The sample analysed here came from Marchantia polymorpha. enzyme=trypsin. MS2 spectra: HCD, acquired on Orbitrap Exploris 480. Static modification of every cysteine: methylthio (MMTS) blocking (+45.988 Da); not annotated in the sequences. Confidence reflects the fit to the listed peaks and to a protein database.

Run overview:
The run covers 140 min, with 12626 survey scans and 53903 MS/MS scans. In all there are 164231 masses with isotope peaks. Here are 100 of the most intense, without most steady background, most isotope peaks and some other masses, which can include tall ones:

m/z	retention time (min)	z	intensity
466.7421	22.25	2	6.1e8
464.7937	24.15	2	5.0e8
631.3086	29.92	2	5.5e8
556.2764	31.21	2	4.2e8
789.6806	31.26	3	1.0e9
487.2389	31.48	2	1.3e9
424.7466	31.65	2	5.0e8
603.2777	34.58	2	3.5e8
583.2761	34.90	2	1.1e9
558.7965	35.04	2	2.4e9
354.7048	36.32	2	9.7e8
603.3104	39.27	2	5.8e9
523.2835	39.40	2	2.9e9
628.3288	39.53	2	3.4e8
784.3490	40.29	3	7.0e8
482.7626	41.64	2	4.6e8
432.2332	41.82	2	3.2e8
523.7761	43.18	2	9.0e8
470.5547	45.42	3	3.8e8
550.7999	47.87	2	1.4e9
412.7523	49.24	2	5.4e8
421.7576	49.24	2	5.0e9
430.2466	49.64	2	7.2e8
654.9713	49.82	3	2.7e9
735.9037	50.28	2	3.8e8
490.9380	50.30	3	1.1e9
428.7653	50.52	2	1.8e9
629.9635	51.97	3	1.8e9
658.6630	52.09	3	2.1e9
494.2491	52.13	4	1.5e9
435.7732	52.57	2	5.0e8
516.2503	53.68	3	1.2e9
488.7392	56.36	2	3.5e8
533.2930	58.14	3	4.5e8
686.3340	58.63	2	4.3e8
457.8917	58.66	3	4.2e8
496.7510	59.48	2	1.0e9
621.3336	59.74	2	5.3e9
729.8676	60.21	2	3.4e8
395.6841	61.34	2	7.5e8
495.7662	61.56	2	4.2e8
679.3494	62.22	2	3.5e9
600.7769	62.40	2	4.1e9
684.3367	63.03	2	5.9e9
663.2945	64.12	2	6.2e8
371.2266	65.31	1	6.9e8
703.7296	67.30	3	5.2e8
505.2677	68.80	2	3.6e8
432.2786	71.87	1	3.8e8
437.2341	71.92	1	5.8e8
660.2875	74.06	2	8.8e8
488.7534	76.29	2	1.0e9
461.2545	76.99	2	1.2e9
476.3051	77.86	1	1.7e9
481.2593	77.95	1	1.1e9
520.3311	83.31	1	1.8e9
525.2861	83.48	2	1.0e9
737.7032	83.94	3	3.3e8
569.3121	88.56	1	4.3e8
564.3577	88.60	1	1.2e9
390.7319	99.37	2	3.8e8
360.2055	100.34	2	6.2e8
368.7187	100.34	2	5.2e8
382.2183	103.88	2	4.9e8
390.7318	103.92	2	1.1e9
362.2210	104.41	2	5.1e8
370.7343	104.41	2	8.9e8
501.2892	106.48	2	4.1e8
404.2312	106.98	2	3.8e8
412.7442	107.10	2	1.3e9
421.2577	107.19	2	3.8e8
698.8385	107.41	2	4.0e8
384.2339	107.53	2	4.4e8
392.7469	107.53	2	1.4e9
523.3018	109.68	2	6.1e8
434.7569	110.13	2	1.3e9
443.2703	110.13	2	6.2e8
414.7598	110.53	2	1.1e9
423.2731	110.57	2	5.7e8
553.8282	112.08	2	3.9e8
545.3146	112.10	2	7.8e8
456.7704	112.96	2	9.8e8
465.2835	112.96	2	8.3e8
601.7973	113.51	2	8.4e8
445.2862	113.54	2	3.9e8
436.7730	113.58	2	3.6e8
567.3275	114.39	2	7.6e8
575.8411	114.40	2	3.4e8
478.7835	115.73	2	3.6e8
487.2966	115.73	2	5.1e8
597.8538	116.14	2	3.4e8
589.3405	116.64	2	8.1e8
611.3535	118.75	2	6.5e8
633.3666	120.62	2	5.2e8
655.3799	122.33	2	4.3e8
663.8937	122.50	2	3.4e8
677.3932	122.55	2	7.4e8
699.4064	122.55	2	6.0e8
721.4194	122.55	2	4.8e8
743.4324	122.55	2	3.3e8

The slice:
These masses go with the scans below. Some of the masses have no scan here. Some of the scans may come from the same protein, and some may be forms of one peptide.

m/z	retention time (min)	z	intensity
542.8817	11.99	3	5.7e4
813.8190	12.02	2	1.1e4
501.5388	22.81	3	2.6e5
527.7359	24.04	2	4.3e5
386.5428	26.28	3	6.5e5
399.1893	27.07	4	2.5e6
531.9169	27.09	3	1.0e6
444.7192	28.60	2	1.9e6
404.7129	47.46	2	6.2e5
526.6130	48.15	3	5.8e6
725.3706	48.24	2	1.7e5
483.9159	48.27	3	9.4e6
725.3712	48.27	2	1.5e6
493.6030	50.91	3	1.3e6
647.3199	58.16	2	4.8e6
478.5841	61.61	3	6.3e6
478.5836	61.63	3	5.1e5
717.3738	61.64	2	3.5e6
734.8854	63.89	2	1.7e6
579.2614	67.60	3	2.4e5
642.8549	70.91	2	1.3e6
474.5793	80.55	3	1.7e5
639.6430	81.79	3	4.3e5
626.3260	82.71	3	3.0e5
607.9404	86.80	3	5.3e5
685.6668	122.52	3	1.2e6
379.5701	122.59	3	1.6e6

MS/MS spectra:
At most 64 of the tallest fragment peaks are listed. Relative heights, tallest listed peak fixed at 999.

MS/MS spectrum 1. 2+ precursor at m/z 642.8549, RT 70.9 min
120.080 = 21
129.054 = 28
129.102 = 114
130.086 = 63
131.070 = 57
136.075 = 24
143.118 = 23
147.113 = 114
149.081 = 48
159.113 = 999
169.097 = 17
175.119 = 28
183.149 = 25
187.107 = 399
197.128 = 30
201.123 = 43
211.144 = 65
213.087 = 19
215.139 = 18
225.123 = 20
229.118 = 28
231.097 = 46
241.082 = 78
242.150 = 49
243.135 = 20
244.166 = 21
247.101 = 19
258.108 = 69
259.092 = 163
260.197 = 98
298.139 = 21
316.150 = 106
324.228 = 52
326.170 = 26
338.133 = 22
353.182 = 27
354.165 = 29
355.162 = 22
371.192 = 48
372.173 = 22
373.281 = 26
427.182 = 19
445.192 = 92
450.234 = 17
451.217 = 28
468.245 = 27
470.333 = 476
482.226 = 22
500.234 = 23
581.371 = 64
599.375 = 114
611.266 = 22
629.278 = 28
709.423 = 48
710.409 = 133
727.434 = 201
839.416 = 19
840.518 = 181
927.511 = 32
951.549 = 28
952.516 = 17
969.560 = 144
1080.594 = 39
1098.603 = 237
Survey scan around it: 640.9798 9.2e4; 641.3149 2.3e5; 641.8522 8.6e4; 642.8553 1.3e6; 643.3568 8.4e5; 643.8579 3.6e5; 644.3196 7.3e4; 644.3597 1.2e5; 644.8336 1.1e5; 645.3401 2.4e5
Peaks accounted for: 147.113: y1 +K | 260.197: y2 +L | 373.281: y3 +L | 470.333: y4 +P | 599.375: y5 +E | 727.434: y6 +Q | 840.518: y7 +I | 969.560: y8 +E | 1098.603: y9 +E | 187.107: b2 +SV | 316.150: b3 +E | 445.192: b4 +E | 129.102: y1-H2O | 130.086: y1-NH3 | 581.371: y5-H2O | 709.423: y6-H2O | 710.409: y6-NH3 | 951.549: y8-H2O | 1080.594: y9-H2O | 169.097: b2-H2O | 298.139: b3-H2O | 427.182: b4-H2O | 159.113: a2 | 183.149: PL-CO internal | 201.123: VE-CO internal | 211.144: PL internal | 215.139: EI-CO internal | 225.123: EI-H2O internal | 229.118: VE internal | 231.097: EE-CO internal | 241.082: EE-H2O internal | 242.150: IQ internal | 243.135: EI internal | 258.108: QE internal | 259.092: EE internal | 324.228: PLL internal | 353.182: EIQ-H2O internal | 354.165: EEI-H2O internal | 355.162: QEP internal | 371.192: EIQ internal | 372.173: EEI internal | 468.245: IQEP internal | 500.234: EEIQ internal
Proposed peptides:
  SVEEIQEPLLK: 99%

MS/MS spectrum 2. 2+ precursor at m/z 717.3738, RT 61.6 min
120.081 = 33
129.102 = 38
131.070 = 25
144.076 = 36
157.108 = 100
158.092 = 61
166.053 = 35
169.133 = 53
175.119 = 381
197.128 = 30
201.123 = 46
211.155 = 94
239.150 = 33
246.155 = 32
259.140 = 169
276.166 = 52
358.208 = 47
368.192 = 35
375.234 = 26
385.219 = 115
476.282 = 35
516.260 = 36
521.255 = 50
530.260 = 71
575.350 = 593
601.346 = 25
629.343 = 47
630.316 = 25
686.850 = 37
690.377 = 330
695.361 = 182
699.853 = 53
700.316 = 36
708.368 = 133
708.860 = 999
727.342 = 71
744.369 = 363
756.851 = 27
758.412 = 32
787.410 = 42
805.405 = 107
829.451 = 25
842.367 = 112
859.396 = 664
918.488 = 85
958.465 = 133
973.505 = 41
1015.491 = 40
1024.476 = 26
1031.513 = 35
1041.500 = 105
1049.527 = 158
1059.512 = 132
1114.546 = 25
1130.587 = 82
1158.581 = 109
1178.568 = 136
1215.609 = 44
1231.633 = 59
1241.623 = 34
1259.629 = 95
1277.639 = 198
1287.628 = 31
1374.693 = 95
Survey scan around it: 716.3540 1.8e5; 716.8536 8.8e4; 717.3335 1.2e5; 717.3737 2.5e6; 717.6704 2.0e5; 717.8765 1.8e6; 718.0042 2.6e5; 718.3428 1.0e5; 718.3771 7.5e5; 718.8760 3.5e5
Peaks accounted for: 175.119: y1 +R | 276.166: y2 +T | 375.234: y3 +V | 476.282: y4 +T | 575.350: y5 +V | 690.377: y6 +D | 805.405: y7 +D | 918.488: y8 +L | 1049.527: y9 +M | 1178.568: y10 +E | 1277.639: y11 +V | 385.219: b3 +RVE | 516.260: b4 +M | 629.343: b5 +L | 744.369: b6 +D | 859.396: b7 +D | 958.465: b8 +V | 1059.512: b9 +T | 530.260: b9(2+) | 1158.581: b10 +V | 1259.629: b11 +T | 630.316: b11(2+) | 157.108: y1-H2O | 158.092: y1-NH3 | 259.140: y2-NH3 | 358.208: y3-NH3 | 1031.513: y9-H2O | 239.150: b2-NH3 | 368.192: b3-NH3 | 727.342: b6-NH3 | 842.367: b7-NH3 | 1041.500: b9-H2O | 521.255: b9-H2O(2+) | 1241.623: b11-H2O | 601.346: a5 | 1130.587: a10 | 1231.633: a11 | 708.368: prec-H2O(2+) | 708.860: prec-NH3(2+) | 201.123: VT internal
Proposed peptides:
  RVEMLDDVTVTR: 99%

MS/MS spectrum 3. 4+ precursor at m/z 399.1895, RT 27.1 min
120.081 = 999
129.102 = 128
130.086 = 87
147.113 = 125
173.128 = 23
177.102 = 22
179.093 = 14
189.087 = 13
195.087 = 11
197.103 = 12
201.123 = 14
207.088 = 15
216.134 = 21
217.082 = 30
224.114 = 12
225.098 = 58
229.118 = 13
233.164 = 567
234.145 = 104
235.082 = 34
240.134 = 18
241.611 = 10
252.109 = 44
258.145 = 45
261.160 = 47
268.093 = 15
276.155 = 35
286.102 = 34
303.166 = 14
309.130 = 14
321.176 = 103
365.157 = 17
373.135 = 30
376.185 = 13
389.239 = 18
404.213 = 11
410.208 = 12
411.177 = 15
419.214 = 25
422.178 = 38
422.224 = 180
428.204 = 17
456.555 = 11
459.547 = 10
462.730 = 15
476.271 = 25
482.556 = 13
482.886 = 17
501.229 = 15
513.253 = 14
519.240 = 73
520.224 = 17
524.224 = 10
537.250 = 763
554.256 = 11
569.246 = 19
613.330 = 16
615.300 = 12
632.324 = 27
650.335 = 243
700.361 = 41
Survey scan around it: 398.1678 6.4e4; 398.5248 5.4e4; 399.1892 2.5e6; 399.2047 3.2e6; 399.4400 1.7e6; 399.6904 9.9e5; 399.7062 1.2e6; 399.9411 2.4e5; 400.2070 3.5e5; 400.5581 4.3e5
Peaks accounted for: 147.113: y1 +K | 276.155: y2 +E | 389.239: y3 +L | 476.271: y4 +S | 613.330: y5 +H | 700.361: y6 +S | 419.214: y7(2+) +H | 462.730: y8(2+) +S | 513.253: y9(2+) +T | 615.300: y11(2+) +GF | 365.157: b3 +(+42.01)-ANH | 422.178: b4 +G | 569.246: b5 +F | 129.102: y1-H2O | 130.086: y1-NH3 | 258.145: y2-H2O | 410.208: y7-H2O(2+) | 309.130: NHG internal | 120.081: imm(F)
Proposed peptides:
  (+42.01)-ANHGFTSHSHSLEK: 99%

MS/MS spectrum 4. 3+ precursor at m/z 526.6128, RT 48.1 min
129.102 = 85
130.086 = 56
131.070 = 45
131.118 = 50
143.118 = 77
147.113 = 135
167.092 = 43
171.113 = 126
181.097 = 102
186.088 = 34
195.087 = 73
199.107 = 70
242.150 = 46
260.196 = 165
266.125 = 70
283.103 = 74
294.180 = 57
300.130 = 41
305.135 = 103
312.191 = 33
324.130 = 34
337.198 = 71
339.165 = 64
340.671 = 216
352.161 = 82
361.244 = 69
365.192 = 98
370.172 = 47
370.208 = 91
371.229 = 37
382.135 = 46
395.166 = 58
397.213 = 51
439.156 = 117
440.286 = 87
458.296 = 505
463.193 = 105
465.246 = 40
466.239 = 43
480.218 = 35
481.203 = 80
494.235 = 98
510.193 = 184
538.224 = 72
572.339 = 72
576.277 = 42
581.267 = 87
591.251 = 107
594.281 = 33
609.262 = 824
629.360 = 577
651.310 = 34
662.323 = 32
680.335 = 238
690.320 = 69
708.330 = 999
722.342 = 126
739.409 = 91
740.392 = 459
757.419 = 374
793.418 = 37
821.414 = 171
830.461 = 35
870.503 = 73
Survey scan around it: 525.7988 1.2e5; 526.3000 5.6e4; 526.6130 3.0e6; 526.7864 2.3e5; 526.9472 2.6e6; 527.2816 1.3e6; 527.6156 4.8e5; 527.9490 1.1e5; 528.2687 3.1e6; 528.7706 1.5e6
Peaks accounted for: 147.113: y1 +K | 260.196: y2 +L | 361.244: y3 +T | 458.296: y4 +P | 572.339: y5 +N | 629.360: y6 +G | 757.419: y7 +Q | 870.503: y8 +L | 171.113: b2 +VA | 365.192: b4 +GH | 494.235: b5 +E | 609.262: b6 +D | 305.135: b6(2+) | 708.330: b7 +V | 821.414: b8 +L | 129.102: y1-H2O | 130.086: y1-NH3 | 440.286: y4-H2O | 739.409: y7-H2O | 740.392: y7-NH3 | 370.208: y7-H2O(2+) | 591.251: b6-H2O | 690.320: b7-H2O | 466.239: b9-H2O(2+) | 651.310: b13-NH3(2+) | 143.118: a2 | 337.198: a4 | 581.267: a6 | 680.335: a7 | 793.418: a8 | 167.092: GH-CO internal | 181.097: PT-H2O internal | 186.088: QG internal | 195.087: GH internal | 199.107: PT internal | 242.150: LQ internal | 266.125: AGH internal | 294.180: PTL-H2O internal | 300.130: QGN internal | 312.191: PTL internal | 324.130: GHE internal | 370.172: GNPT internal | 382.135: HED internal | 395.166: AGHE internal | 439.156: GHED internal | 481.203: HEDV internal
Proposed peptides:
  VAGHEDVLQGNPTLK: 99%

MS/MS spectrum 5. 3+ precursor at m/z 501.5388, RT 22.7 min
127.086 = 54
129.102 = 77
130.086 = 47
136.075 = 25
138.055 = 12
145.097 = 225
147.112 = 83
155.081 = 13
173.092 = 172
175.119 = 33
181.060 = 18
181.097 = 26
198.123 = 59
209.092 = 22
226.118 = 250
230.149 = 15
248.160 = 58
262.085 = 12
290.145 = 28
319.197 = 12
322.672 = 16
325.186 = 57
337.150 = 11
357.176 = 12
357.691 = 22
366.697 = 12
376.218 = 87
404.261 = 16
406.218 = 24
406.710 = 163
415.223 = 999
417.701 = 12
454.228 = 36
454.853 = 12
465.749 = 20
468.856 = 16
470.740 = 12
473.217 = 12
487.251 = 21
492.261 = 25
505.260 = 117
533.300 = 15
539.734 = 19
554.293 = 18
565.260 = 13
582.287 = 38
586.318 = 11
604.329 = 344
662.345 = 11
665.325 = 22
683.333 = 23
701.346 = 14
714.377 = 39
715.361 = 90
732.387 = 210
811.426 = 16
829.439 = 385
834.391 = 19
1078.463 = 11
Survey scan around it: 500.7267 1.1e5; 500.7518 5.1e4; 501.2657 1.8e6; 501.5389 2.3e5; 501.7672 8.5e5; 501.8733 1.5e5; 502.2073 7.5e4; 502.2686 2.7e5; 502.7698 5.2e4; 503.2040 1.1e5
Peaks accounted for: 175.119: y1 +R | 404.261: y3 +TK | 533.300: y4 +E | 662.345: y5 +E | 834.391: y7 +GD | 417.701: y7(2+) | 1078.463: y9 +DE | 539.734: y9(2+) | 262.085: b2 +NM(+15.99) | 322.672: y5-H2O(2+) | 473.217: y8-H2O(2+) | 136.075: imm(Y)
Proposed peptides:
  NM(+15.99)YDEGDEETKR: 90%

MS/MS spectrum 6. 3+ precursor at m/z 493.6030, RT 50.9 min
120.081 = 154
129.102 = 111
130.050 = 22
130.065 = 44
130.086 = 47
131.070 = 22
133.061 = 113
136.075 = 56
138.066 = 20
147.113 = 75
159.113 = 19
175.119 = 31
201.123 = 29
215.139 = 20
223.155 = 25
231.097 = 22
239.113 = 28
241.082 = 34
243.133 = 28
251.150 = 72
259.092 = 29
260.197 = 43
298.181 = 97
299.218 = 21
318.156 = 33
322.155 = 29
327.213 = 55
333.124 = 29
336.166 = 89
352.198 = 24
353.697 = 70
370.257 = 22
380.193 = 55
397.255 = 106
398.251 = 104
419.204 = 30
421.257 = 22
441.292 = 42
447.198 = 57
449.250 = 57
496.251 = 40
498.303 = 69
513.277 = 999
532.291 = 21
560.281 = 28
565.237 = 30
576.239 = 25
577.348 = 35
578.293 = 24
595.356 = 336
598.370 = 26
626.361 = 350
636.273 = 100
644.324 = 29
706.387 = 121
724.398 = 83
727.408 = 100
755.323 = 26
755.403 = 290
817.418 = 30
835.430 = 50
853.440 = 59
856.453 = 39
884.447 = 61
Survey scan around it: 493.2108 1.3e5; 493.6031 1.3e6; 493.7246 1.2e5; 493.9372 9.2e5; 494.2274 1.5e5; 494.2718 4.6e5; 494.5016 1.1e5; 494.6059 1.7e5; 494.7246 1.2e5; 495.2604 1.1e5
Peaks accounted for: 147.113: y1 +K | 260.197: y2 +L | 397.255: y3 +H | 498.303: y4 +T | 595.356: y5 +P | 298.181: y5(2+) | 724.398: y6 +E | 853.440: y7 +E | 327.213: b3 +RGI | 398.251: b4 +A | 513.277: b5 +D | 626.361: b6 +L | 755.403: b7 +E | 884.447: b8 +E | 129.102: y1-H2O | 130.086: y1-NH3 | 577.348: y5-H2O | 706.387: y6-H2O | 353.697: y6-H2O(2+) | 835.430: y7-H2O | 496.251: b5-NH3 | 299.218: a3 | 370.257: a4 | 598.370: a6 | 727.408: a7 | 856.453: a8 | 215.139: LE-CO internal | 223.155: HL-CO internal | 231.097: EE-CO internal | 239.113: TH internal | 241.082: EE-H2O internal | 243.133: LE internal | 251.150: HL internal | 259.092: EE internal | 318.156: PTH-H2O internal | 336.166: PTH internal | 352.198: THL internal | 449.250: PTHL internal
Proposed peptides:
  RGIADLEEPTHLK: 99%

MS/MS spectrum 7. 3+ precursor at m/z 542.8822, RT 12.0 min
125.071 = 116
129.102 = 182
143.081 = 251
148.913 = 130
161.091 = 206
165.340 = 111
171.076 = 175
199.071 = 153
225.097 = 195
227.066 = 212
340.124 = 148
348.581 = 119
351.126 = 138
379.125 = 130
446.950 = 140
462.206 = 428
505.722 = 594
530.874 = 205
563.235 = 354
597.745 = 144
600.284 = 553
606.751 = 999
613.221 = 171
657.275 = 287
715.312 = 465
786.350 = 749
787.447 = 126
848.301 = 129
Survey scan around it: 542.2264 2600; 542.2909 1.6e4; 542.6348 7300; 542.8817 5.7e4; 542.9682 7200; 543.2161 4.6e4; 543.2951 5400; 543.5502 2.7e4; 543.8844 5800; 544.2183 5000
Peaks accounted for: 600.284: y6 | 715.312: y7 +D | 786.350: y8 +A | 462.206: y9(2+) +H | 505.722: y10(2+) +S | 563.235: y11(2+) +D | 606.751: y12(2+) +S | 657.275: y13(2+) +T | 227.066: b2 +(-17.03)-QD | 597.745: y12-H2O(2+) | 199.071: a2 | 225.097: SH internal | 340.124: DSH internal
Proposed peptides:
  (-17.03)-QDSTSDSHADGSSHGR: 99%

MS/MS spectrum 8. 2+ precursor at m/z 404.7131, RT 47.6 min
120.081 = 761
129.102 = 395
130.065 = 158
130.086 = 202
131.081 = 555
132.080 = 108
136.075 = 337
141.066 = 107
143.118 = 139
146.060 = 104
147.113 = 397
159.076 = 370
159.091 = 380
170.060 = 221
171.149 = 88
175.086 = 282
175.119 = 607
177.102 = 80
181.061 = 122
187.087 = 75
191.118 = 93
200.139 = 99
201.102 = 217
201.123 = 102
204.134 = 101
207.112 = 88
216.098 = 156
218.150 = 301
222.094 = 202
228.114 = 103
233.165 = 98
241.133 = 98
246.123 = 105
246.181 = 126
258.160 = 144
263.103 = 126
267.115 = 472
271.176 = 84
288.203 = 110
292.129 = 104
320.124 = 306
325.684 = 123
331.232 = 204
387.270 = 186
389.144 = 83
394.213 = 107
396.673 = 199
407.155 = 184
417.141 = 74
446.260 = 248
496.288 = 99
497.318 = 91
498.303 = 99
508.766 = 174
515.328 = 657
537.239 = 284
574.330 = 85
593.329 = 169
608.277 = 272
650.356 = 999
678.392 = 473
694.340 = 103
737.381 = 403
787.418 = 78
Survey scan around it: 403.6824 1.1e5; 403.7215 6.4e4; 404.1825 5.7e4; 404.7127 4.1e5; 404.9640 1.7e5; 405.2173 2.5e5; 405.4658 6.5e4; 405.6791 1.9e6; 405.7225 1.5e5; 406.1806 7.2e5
Peaks accounted for: 147.113: y1 +K | 218.150: y2 +A | 331.232: y3 +L | 446.260: y4 +D | 593.329: y5 +F | 650.356: y6 +G | 737.381: y7 +S | 159.076: b2 +AS | 216.098: b3 +G | 129.102: y1-H2O | 130.086: y1-NH3 | 200.139: y2-H2O | 201.123: y2-NH3 | 141.066: b2-H2O | 131.081: a2 | 292.129: SGF internal | 320.124: GFD internal | 407.155: SGFD internal | 120.081: imm(F)
Proposed peptides:
  ASGFDLAK: 98%

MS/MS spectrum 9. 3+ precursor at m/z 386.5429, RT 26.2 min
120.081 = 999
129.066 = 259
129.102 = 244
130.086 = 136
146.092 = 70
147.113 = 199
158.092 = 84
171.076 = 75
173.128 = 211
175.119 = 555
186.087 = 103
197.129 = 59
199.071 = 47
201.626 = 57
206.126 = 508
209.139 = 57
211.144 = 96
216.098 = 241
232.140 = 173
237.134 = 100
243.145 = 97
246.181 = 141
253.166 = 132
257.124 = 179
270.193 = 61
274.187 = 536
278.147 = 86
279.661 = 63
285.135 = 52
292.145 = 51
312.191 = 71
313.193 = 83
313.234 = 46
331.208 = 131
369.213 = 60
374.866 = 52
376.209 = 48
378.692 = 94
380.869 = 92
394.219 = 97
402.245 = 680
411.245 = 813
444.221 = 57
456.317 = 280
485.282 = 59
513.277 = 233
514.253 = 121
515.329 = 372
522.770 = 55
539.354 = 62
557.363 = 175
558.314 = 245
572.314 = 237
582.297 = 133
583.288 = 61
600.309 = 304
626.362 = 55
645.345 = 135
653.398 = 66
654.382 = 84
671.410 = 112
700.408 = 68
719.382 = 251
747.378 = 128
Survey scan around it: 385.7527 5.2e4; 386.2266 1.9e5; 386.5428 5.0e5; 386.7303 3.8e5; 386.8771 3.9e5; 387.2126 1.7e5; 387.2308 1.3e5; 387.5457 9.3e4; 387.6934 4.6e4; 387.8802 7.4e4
Peaks accounted for: 175.119: y1 +R | 274.187: y2 +V | 411.245: y3 +H | 206.126: y3(2+) | 558.314: y4 +F | 279.661: y4(2+) | 645.345: y5 +S | 522.770: y8(2+) +RDQ | 270.193: b2 +IR | 513.277: b4 +DQ | 600.309: b5 +S | 747.378: b6 +F | 158.092: y1-NH3 | 394.219: y3-NH3 | 378.692: y6-NH3(2+) | 514.253: y8-NH3(2+) | 253.166: b2-NH3 | 582.297: b5-H2O | 583.288: b5-NH3 | 292.145: b5-NH3(2+) | 485.282: a4 | 572.314: a5 | 719.382: a6 | 380.869: prec-NH3(3+) | 209.139: HV-CO internal | 216.098: QS internal | 237.134: HV internal | 285.135: FH internal | 120.081: imm(F)
Proposed peptides:
  IRDQSFHVR: 99%

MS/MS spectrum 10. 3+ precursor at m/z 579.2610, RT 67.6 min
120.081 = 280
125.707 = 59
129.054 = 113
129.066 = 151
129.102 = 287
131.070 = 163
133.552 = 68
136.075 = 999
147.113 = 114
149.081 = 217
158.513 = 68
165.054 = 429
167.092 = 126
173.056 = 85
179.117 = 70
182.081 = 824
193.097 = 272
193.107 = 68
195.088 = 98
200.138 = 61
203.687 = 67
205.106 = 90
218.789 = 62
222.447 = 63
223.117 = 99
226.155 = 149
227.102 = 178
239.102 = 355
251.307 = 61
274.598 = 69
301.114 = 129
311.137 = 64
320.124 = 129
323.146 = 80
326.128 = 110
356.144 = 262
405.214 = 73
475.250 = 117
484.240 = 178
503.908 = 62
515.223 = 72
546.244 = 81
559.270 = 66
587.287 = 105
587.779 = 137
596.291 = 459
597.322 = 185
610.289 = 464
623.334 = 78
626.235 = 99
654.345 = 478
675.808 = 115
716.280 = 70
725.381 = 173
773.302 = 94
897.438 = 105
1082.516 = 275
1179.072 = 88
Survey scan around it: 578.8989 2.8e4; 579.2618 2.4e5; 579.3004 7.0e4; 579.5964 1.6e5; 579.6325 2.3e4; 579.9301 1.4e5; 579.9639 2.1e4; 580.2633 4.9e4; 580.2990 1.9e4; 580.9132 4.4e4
Peaks accounted for: 182.081: y1 +Y | 239.102: y2 +G | 226.155: b2 +KP | 484.240: b4 +EE | 597.322: b5 +I | 654.345: b6 +G | 725.381: b7 +A | 897.438: b9 +GD | 1082.516: b11 +QG | 610.289: b12(2+) +H | 675.808: b13(2+) +M | 129.066: GA internal | 167.092: GH-CO internal | 173.056: GD internal | 195.088: GH internal | 227.102: PE internal | 301.114: GDQ internal | 323.146: QGH internal | 326.128: GHM internal | 356.144: PEE internal | 120.081: imm(F) | 136.075: imm(Y)
Proposed peptides:
  KPEEIGAGDQGHMFGY: 99%

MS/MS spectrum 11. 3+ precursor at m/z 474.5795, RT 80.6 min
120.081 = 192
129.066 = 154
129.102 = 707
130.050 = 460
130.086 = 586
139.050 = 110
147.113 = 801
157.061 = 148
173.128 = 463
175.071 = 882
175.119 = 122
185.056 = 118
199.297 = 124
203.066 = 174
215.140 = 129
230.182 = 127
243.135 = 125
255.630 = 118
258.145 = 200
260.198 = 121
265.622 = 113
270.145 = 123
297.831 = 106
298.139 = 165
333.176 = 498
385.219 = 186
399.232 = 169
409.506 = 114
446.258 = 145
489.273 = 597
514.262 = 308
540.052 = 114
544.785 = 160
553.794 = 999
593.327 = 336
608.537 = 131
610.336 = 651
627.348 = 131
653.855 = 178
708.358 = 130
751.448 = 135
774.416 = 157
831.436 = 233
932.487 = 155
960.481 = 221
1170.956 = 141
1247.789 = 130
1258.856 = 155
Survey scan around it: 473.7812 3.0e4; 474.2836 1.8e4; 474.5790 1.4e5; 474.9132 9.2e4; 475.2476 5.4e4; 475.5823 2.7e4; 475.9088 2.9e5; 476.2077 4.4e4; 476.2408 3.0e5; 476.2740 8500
Peaks accounted for: 147.113: y1 +K | 333.176: y3 +GE | 446.258: y4 +L | 593.327: y5 +F | 708.358: y6 +N(+0.98) | 489.273: y8(2+) +IR | 553.794: y9(2+) +E | 610.336: y10(2+) +I | 653.855: y11(2+) +S | 203.066: b2 +DS | 129.102: y1-H2O | 130.086: y1-NH3 | 258.145: y2-H2O | 544.785: y9-H2O(2+) | 185.056: b2-H2O | 298.139: b3-H2O | 175.071: a2 | 215.140: IE-CO internal | 243.135: IE internal | 385.219: IRN(+0.98) internal | 399.232: EIR internal | 514.262: EIRN(+0.98) internal | 120.081: imm(F)
Proposed peptides:
  DSIEIRN(+0.98)FLGEK: 98%

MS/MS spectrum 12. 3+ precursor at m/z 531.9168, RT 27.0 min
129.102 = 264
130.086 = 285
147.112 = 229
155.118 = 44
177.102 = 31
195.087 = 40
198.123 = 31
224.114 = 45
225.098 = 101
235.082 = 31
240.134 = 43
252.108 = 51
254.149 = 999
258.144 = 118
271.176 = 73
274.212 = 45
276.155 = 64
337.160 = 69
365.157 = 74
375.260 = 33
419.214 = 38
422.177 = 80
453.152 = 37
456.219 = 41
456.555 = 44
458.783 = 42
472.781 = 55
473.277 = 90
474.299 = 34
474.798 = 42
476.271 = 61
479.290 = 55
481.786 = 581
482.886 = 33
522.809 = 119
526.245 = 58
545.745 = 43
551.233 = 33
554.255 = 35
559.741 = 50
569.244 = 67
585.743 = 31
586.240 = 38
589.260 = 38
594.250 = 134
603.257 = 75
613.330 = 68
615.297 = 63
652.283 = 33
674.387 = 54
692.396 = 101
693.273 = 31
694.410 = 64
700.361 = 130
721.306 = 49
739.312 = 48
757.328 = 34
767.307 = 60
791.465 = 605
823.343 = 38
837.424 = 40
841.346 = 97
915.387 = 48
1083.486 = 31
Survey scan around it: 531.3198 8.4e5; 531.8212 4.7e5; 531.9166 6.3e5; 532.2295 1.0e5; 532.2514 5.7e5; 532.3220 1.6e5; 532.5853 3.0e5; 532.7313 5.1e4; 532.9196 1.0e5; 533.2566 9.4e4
Same neutral mass as scan 3, at another charge and at about the same time. Recurring here: that scan's b5, y1, y2, y4, y5, y6, y7(2+) and y11(2+).
Peaks accounted for: 147.112: y1 +K | 276.155: y2 +E | 476.271: y4 +SL | 613.330: y5 +H | 700.361: y6 +S | 837.424: y7 +H | 419.214: y7(2+) | 615.297: y11(2+) | 456.219: y12(3+) +H | 365.157: b3 +(+42.01)-ANH | 422.177: b4 +G | 569.244: b5 +F | 757.328: b7 +TS | 559.741: b10(2+) +HSH | 603.257: b11(2+) +S | 129.102: y1-H2O | 130.086: y1-NH3 | 258.144: y2-H2O | 551.233: b5-H2O | 652.283: b6-H2O | 739.312: b7-H2O | 594.250: b11-H2O(2+) | 337.160: a3 | 526.245: prec-NH3(3+) | 456.555: y12(3+) M+1
Proposed peptides:
  (+42.01)-ANHGFTSHSHSLEK: 99%

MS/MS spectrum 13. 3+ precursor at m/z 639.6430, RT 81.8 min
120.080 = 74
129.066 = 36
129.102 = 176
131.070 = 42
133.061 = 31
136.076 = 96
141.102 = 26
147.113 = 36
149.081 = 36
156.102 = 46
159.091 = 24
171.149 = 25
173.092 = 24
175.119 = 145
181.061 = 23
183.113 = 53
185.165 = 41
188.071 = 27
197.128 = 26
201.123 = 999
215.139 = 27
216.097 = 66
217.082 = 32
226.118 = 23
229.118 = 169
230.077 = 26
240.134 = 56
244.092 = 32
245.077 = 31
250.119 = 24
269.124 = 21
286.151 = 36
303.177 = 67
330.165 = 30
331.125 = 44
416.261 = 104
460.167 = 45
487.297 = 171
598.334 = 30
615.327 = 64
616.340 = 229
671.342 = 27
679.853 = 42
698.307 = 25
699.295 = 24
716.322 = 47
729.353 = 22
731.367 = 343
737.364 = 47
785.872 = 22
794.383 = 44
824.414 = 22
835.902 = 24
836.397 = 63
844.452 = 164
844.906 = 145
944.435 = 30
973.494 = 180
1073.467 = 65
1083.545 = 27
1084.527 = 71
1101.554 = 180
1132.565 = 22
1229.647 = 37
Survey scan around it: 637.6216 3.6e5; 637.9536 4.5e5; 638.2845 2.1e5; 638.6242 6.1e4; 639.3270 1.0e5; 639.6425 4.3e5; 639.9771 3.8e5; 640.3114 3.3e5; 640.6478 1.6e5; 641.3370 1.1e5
Peaks accounted for: 175.119: y1 +R | 303.177: y2 +Q | 416.261: y3 +L | 487.297: y4 +A | 616.340: y5 +E | 731.367: y6 +D | 844.452: y7 +L | 973.494: y8 +E | 1101.554: y9 +Q | 1229.647: y10 +K | 615.327: y10(2+) | 679.853: y11(2+) +E | 737.364: y12(2+) +D | 794.383: y13(2+) +N | 844.906: y14(2+) +T | 229.118: b2 +DI | 330.165: b3 +T | 944.435: b8 | 1073.467: b9 +E | 286.151: y2-NH3 | 598.334: y5-H2O | 1083.545: y9-H2O | 1084.527: y9-NH3 | 671.342: y11-NH3(2+) | 785.872: y13-NH3(2+) | 835.902: y14-H2O(2+) | 836.397: y14-NH3(2+) | 201.123: a2 | 197.128: IT-H2O internal | 215.139: IT internal | 216.097: TN internal | 217.082: DE-CO internal | 230.077: ND internal | 245.077: DE internal | 331.125: TND internal | 460.167: TNDE internal
Proposed peptides:
  DITNDEKQELDEALQR: 99%

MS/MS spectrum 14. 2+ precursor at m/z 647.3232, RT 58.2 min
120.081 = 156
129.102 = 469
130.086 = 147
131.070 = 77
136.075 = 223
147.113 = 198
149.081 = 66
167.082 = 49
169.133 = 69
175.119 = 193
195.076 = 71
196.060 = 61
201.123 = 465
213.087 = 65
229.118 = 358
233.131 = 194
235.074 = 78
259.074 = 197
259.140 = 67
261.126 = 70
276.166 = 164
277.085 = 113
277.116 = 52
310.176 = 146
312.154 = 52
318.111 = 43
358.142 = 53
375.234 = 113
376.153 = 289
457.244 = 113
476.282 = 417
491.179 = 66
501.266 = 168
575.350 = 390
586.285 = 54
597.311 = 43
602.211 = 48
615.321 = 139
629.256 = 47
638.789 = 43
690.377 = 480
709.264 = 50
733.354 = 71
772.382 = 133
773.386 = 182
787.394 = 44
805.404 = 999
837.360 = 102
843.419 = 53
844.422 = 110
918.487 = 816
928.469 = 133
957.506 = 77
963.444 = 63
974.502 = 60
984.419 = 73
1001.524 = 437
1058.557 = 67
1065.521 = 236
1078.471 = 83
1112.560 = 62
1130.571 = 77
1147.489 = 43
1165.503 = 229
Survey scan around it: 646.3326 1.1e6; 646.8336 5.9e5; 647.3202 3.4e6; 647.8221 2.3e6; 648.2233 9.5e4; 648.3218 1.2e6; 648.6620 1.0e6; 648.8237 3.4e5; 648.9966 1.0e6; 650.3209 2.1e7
Against scan 2, this peptide measures about 140.10 Da lighter. Recurring here: scan 2's y1, y2, y3, y4, y5, y6, y7 and y8. Shifted by that mass: scan 2's b4 to 376.153 (b3 here).
Peaks accounted for: 175.119: y1 +R | 276.166: y2 +T | 375.234: y3 +V | 476.282: y4 +T | 575.350: y5 +V | 690.377: y6 +D | 805.404: y7 +D | 918.487: y8 +L | 1065.521: y9 +M(+15.99) | 229.118: b2 +VE | 376.153: b3 +M(+15.99) | 259.140: y2-NH3 | 787.394: y7-H2O | 1001.524: y9-CH4SO | 1130.571: y10-CH4SO | 312.154: b3-CH4SO | 358.142: b3-H2O | 201.123: a2 | 615.321: prec-CH4SO(2+) | 233.131: M(+15.99)L-CO internal | 259.074: EM(+15.99)-H2O internal | 261.126: M(+15.99)L internal | 277.085: EM(+15.99) internal | 491.179: M(+15.99)LDD internal
Proposed peptides:
  VEM(+15.99)LDDVTVTR: 99%
Probable co-eluting peptide: KSDTEFEFYK (2+, m/z 647.30): 147.113: y1 | 310.176: y2 | 457.244: y3 | 586.285: y4 | 733.354: y5 | 837.360: b7 | 963.444: y7 | 1078.471: y8 | 1147.489: b9 | 1165.503: y9

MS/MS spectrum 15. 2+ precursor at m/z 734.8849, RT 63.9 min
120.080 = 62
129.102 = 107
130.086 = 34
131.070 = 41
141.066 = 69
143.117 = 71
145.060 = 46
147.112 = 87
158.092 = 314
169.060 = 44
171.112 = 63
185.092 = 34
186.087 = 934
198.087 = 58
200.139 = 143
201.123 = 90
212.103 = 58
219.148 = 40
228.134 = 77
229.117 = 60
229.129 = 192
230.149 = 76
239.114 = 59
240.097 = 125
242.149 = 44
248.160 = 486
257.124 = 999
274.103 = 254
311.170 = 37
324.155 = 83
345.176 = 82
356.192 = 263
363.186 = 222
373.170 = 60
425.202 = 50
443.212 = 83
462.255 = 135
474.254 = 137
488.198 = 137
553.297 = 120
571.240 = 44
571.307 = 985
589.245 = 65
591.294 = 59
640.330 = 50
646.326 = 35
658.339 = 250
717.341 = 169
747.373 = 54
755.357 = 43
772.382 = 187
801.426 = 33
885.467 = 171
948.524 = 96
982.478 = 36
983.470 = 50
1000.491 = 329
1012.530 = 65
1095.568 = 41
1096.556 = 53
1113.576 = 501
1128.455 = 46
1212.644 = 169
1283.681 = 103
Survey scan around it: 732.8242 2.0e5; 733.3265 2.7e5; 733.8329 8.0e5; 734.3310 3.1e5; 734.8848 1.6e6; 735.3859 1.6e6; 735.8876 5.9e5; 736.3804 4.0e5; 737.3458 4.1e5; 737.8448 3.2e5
Peaks accounted for: 147.112: y1 +K | 248.160: y2 +T | 474.254: y4 +PE | 571.307: y5 +P | 658.339: y6 +S | 772.382: y7 +N | 885.467: y8 +L | 1000.491: y9 +D | 1113.576: y10 +L | 1212.644: y11 +V | 1283.681: y12 +A | 186.087: b2 +NA | 257.124: b3 +A | 356.192: b4 +V | 129.102: y1-H2O | 130.086: y1-NH3 | 230.149: y2-H2O | 553.297: y5-H2O | 640.330: y6-H2O | 755.357: y7-NH3 | 982.478: y9-H2O | 983.470: y9-NH3 | 1095.568: y10-H2O | 1096.556: y10-NH3 | 169.060: b2-NH3 | 239.114: b3-H2O | 240.097: b3-NH3 | 158.092: a2 | 229.129: a3 | 143.117: AV-CO internal | 171.112: AV internal | 185.092: SP internal | 200.139: LN-CO internal | 201.123: LD-CO internal | 228.134: LN internal | 229.117: LD internal | 242.149: AAV internal | 324.155: PPE internal | 425.202: PPET internal
Proposed peptides:
  NAAVLDLNSPPETK: 99%

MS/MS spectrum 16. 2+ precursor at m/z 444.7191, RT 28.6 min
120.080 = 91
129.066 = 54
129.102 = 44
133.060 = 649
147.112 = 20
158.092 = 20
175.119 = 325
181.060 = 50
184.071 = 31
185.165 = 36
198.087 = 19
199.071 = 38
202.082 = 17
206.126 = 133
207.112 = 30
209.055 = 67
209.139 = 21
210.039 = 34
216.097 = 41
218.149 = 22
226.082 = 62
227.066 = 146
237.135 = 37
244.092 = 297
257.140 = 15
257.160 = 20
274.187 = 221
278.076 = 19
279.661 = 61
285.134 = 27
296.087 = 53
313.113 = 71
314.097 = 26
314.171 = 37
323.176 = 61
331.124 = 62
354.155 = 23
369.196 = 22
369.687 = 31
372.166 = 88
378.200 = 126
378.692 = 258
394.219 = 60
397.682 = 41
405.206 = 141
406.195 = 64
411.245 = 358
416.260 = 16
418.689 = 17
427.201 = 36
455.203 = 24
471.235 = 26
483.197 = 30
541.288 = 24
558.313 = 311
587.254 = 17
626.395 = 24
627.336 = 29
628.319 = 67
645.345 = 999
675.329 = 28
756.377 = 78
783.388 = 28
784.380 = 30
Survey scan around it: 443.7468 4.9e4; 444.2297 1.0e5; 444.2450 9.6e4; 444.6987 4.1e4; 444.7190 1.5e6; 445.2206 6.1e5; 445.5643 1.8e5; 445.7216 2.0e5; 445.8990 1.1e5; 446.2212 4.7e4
Against scan 9, the neutral mass is about 269.18 Da lighter. The peaks in common include scan 9's y1, y2, y3, y4, y4(2+) and y5. Shifted by that mass: scan 9's b4 to 244.092 (b2 here), b5 to 331.124 (b3 here).
Peaks accounted for: 175.119: y1 +R | 274.187: y2 +V | 411.245: y3 +H | 558.313: y4 +F | 279.661: y4(2+) | 645.345: y5 +S | 323.176: y5(2+) | 244.092: b2 +DQ | 331.124: b3 +S | 158.092: y1-NH3 | 257.160: y2-NH3 | 394.219: y3-NH3 | 541.288: y4-NH3 | 627.336: y5-H2O | 628.319: y5-NH3 | 314.171: y5-H2O(2+) | 756.377: y6-NH3 | 378.200: y6-H2O(2+) | 378.692: y6-NH3(2+) | 226.082: b2-H2O | 227.066: b2-NH3 | 313.113: b3-H2O | 314.097: b3-NH3 | 216.097: a2 | 209.139: HV-CO internal | 237.135: HV internal | 257.140: FH-CO internal | 285.134: FH internal | 354.155: SFH-H2O internal | 372.166: SFH internal | 471.235: SFHV internal | 120.080: imm(F)
Proposed peptides:
  DQSFHVR: 99%

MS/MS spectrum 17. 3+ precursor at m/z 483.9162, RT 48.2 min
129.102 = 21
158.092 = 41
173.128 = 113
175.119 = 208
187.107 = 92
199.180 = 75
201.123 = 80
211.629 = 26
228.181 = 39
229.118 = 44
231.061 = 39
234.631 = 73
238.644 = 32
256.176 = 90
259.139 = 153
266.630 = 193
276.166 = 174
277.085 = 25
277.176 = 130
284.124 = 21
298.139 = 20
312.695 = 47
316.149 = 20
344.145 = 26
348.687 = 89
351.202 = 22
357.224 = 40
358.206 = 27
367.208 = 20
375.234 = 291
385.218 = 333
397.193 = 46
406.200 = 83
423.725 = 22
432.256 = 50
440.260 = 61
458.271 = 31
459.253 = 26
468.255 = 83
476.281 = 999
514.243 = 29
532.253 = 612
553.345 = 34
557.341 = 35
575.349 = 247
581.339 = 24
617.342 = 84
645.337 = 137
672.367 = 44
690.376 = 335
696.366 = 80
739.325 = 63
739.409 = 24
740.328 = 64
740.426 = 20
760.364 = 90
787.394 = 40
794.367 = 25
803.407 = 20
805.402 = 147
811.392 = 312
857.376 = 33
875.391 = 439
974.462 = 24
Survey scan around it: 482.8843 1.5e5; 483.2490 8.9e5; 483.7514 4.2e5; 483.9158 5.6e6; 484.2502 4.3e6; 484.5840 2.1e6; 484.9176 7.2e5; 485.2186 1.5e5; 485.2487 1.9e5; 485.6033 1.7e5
Against scan 2, this peptide measures about 15.99 Da heavier. Recurring here: scan 2's b3, y1, y2, y3, y4, y5, y6 and y7. Shifted by that mass: that scan's b4 to 532.253, b5 to 645.337, b6 to 760.364, b7 to 875.391, b8 to 974.462.
Peaks accounted for: 175.119: y1 +R | 276.166: y2 +T | 375.234: y3 +V | 476.281: y4 +T | 238.644: y4(2+) | 575.349: y5 +V | 690.376: y6 +D | 805.402: y7 +D | 256.176: b2 +RV | 385.218: b3 +E | 532.253: b4 +M(+15.99) | 266.630: b4(2+) | 645.337: b5 +L | 760.364: b6 +D | 875.391: b7 +D | 974.462: b8 +V | 158.092: y1-NH3 | 259.139: y2-NH3 | 358.206: y3-NH3 | 458.271: y4-H2O | 459.253: y4-NH3 | 557.341: y5-H2O | 672.367: y6-H2O | 787.394: y7-H2O | 367.208: b3-H2O | 468.255: b4-CH4SO | 514.243: b4-H2O | 581.339: b5-CH4SO | 696.366: b6-CH4SO | 811.392: b7-CH4SO | 857.376: b7-H2O | 228.181: a2 | 357.224: a3 | 617.342: a5 | 173.128: VT-CO internal | 201.123: VT internal | 229.118: VE internal | 231.061: DD internal | 277.085: EM(+15.99) internal | 298.139: DVT-H2O internal | 316.149: DVT internal | 344.145: LDD internal
Proposed peptides:
  RVEM(+15.99)LDDVTVTR: 99%

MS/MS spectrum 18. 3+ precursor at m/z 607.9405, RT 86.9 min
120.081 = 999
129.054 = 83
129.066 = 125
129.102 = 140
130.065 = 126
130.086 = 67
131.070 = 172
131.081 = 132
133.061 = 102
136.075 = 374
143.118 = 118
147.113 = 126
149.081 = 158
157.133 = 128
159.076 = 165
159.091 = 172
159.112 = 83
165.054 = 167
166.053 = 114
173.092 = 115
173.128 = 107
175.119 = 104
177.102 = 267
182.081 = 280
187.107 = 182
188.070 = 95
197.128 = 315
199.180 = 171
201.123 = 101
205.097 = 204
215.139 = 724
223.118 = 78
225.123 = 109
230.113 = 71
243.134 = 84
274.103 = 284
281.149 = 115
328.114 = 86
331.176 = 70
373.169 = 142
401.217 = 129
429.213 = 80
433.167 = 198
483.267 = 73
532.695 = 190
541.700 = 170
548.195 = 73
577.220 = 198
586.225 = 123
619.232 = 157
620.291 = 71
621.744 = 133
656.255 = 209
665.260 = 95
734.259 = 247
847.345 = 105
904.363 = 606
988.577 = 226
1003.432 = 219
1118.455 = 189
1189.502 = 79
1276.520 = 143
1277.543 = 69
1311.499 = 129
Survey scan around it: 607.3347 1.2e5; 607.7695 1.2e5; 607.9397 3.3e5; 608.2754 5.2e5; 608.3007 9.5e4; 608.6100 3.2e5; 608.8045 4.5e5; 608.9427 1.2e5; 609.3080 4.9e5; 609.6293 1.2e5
Peaks accounted for: 147.113: y1 +K | 433.167: y3 +HC | 548.195: y4 +D | 619.232: y5 +A | 734.259: y6 +D | 847.345: y7 +L | 904.363: y8 +G | 1003.432: y9 +V | 1118.455: y10 +D | 1189.502: y11 +A | 1276.520: y12 +S | 243.134: b2 +EI | 129.102: y1-H2O | 130.086: y1-NH3 | 225.123: b2-H2O | 429.213: b4-H2O | 215.139: a2 | 274.103: SAD internal | 373.169: VSAD internal | 120.081: imm(F)
Proposed peptides:
  EIGFVSADVGLDADHCK: 99%

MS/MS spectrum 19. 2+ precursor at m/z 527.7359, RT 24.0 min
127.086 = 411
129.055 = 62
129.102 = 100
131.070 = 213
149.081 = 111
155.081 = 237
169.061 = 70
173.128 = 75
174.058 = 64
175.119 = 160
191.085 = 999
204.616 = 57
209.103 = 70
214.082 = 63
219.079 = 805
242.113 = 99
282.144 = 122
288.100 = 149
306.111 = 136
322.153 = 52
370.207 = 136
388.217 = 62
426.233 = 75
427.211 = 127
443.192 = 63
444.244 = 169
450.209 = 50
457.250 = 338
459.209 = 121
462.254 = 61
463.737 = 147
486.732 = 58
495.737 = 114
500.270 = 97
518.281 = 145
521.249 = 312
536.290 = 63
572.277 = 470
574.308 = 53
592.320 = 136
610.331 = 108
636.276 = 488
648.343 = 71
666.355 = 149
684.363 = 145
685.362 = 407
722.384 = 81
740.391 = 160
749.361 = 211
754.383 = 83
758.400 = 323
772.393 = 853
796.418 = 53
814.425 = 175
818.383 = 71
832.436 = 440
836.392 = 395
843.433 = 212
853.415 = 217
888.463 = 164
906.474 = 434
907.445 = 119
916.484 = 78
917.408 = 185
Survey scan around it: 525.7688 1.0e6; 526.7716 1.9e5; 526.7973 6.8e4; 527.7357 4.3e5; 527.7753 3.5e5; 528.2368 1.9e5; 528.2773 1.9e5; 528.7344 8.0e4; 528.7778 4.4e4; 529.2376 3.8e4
Peaks accounted for: 175.119: y1 +R | 322.153: y2 +M(+15.99) | 450.209: y3 +Q | 521.249: y4 +A | 636.276: y5 +D | 749.361: y6 +I | 836.392: y7 +S | 219.079: b2 +M(+15.99)A | 306.111: b3 +S | 457.250: y4-CH4SO | 572.277: y5-CH4SO | 685.362: y6-CH4SO | 772.393: y7-CH4SO | 818.383: y7-H2O | 843.433: y8-CH4SO | 155.081: b2-CH4SO | 242.113: b3-CH4SO | 288.100: b3-H2O | 191.085: a2 | 495.737: prec-CH4SO(2+)
Proposed peptides:
  M(+15.99)ASIDAQM(+15.99)R: 99%

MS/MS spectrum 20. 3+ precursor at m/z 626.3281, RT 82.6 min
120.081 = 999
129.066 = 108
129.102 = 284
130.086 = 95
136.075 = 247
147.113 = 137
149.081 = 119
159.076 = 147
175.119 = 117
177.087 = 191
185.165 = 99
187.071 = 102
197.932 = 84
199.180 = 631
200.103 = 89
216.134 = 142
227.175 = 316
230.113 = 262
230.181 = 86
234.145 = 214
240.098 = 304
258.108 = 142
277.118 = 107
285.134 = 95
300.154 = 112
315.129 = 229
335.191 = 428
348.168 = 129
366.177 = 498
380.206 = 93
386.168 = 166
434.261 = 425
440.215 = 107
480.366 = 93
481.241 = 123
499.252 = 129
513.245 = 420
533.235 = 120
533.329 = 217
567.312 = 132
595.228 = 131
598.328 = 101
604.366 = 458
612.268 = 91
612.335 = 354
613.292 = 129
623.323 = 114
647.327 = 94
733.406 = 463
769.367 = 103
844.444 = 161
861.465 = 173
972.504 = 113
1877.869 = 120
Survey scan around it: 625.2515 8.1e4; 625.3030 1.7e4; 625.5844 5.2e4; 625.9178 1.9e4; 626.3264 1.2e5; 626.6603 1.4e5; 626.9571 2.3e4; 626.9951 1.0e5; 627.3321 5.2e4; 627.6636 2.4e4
Peaks accounted for: 147.113: y1 +K | 234.145: y2 +S | 335.191: y3 +T | 434.261: y4 +V | 533.329: y5 +V | 604.366: y6 +A | 733.406: y7 +E | 861.465: y8 +Q | 227.175: b2 +LL | 612.335: b6 | 129.102: y1-H2O | 130.086: y1-NH3 | 216.134: y2-H2O | 844.444: y8-NH3 | 972.504: y9-NH3 | 199.180: a2 | 159.076: AD-CO internal | 187.071: AD internal | 200.103: QA internal | 230.113: EQ-CO internal | 240.098: EQ-H2O internal | 258.108: EQ internal | 277.118: FE internal | 300.154: LAD internal | 315.129: ADQ internal | 386.168: EQQ internal | 533.235: FEQQ internal | 120.081: imm(F)
Proposed peptides:
  LLADQAFEQQEAVVTSK: 99%

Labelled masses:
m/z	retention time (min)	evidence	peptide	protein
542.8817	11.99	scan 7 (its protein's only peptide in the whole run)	(-17.03)-QDSTSDSHADGSSHGR	Fungal lipase-type domain-containing protein (A0A176W9C8) (rests on one peptide)
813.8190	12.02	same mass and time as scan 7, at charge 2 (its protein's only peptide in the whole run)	(-17.03)-QDSTSDSHADGSSHGR	Fungal lipase-type domain-containing protein (A0A176W9C8) (rests on one peptide)
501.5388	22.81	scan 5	NM(+15.99)YDEGDEETKR	Calcyclin-binding protein (A0A176WMU5)
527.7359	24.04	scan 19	M(+15.99)ASIDAQM(+15.99)R	phosphoenolpyruvate carboxylase (A0A176VE82)
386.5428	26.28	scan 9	IRDQSFHVR	phosphoenolpyruvate carboxylase (A0A176VE82)
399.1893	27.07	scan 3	(+42.01)-ANHGFTSHSHSLEK	phosphoenolpyruvate carboxylase (A0A176VE82)
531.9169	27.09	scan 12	(+42.01)-ANHGFTSHSHSLEK	phosphoenolpyruvate carboxylase (A0A176VE82)
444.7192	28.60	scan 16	DQSFHVR	phosphoenolpyruvate carboxylase (A0A176VE82)
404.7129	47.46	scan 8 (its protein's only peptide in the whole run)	ASGFDLAK	Vitamin K epoxide reductase domain-containing protein (A0A176VW90) (rests on one peptide)
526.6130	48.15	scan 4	VAGHEDVLQGNPTLK	phosphoenolpyruvate carboxylase (A0A176VE82)
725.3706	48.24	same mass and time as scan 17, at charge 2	RVEM(+15.99)LDDVTVTR	Large ribosomal subunit protein uL6 alpha-beta domain-containing protein (A0A176WLA8)
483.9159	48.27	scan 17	RVEM(+15.99)LDDVTVTR	Large ribosomal subunit protein uL6 alpha-beta domain-containing protein (A0A176WLA8)
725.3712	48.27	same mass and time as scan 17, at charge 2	RVEM(+15.99)LDDVTVTR	Large ribosomal subunit protein uL6 alpha-beta domain-containing protein (A0A176WLA8)
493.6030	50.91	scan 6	RGIADLEEPTHLK	SET domain-containing protein (A0AAF6B1F3)
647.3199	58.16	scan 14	VEM(+15.99)LDDVTVTR	Large ribosomal subunit protein uL6 alpha-beta domain-containing protein (A0A176WLA8)
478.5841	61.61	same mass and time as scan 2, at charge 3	RVEMLDDVTVTR	Large ribosomal subunit protein uL6 alpha-beta domain-containing protein (A0A176WLA8)
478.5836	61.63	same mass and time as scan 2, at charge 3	RVEMLDDVTVTR	Large ribosomal subunit protein uL6 alpha-beta domain-containing protein (A0A176WLA8)
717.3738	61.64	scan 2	RVEMLDDVTVTR	Large ribosomal subunit protein uL6 alpha-beta domain-containing protein (A0A176WLA8)
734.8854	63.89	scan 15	NAAVLDLNSPPETK	Calcyclin-binding protein (A0A176WMU5)
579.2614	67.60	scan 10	KPEEIGAGDQGHMFGY	S-adenosylmethionine synthase (A0A2R6VYI4)
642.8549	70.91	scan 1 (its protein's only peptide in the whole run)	SVEEIQEPLLK	Uncharacterized protein (A0A176VNW8) (rests on one peptide)
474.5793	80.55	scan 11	DSIEIRN(+0.98)FLGEK	Large ribosomal subunit protein uL6 alpha-beta domain-containing protein (A0A176WLA8)
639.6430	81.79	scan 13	DITNDEKQELDEALQR	phosphoenolpyruvate carboxylase (A0A176VE82)
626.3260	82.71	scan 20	LLADQAFEQQEAVVTSK	SET domain-containing protein (A0AAF6B1F3)
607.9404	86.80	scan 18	EIGFVSADVGLDADHCK	S-adenosylmethionine synthase (A0A2R6VYI4)
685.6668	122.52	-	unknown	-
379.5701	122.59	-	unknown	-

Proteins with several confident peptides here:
- Scans 2, 11, 14 and 17: 3 peptides of Large ribosomal subunit protein uL6 alpha-beta domain-containing protein (AXG93_1913s1940, A0A176WLA8). These scans cover residues 111-122 and 126-137 of its 192 residues.
- Scans 3, 4, 9, 12, 13, 16 and 19: 6 peptides of phosphoenolpyruvate carboxylase (AXG93_2442s1010, A0A176VE82). These scans cover residues 262-284, 469-484, 1138-1152 and 1176-1184 of its 1279 residues.
- Scans 5 and 15: 2 peptides of Calcyclin-binding protein (AXG93_1593s1530, A0A176WMU5). These scans cover residues 122-135 and 283-294 of its 318 residues.
- Scans 6 and 20: 2 peptides of SET domain-containing protein (Mp_3g16330, A0AAF6B1F3). These scans cover residues 51-67 and 467-479 of its 999 residues.
- Scans 10 and 18: 2 peptides of S-adenosylmethionine synthase (MARPO_0657s0001, A0A2R6VYI4). These scans cover residues 75-91 and 114-129 of its 393 residues.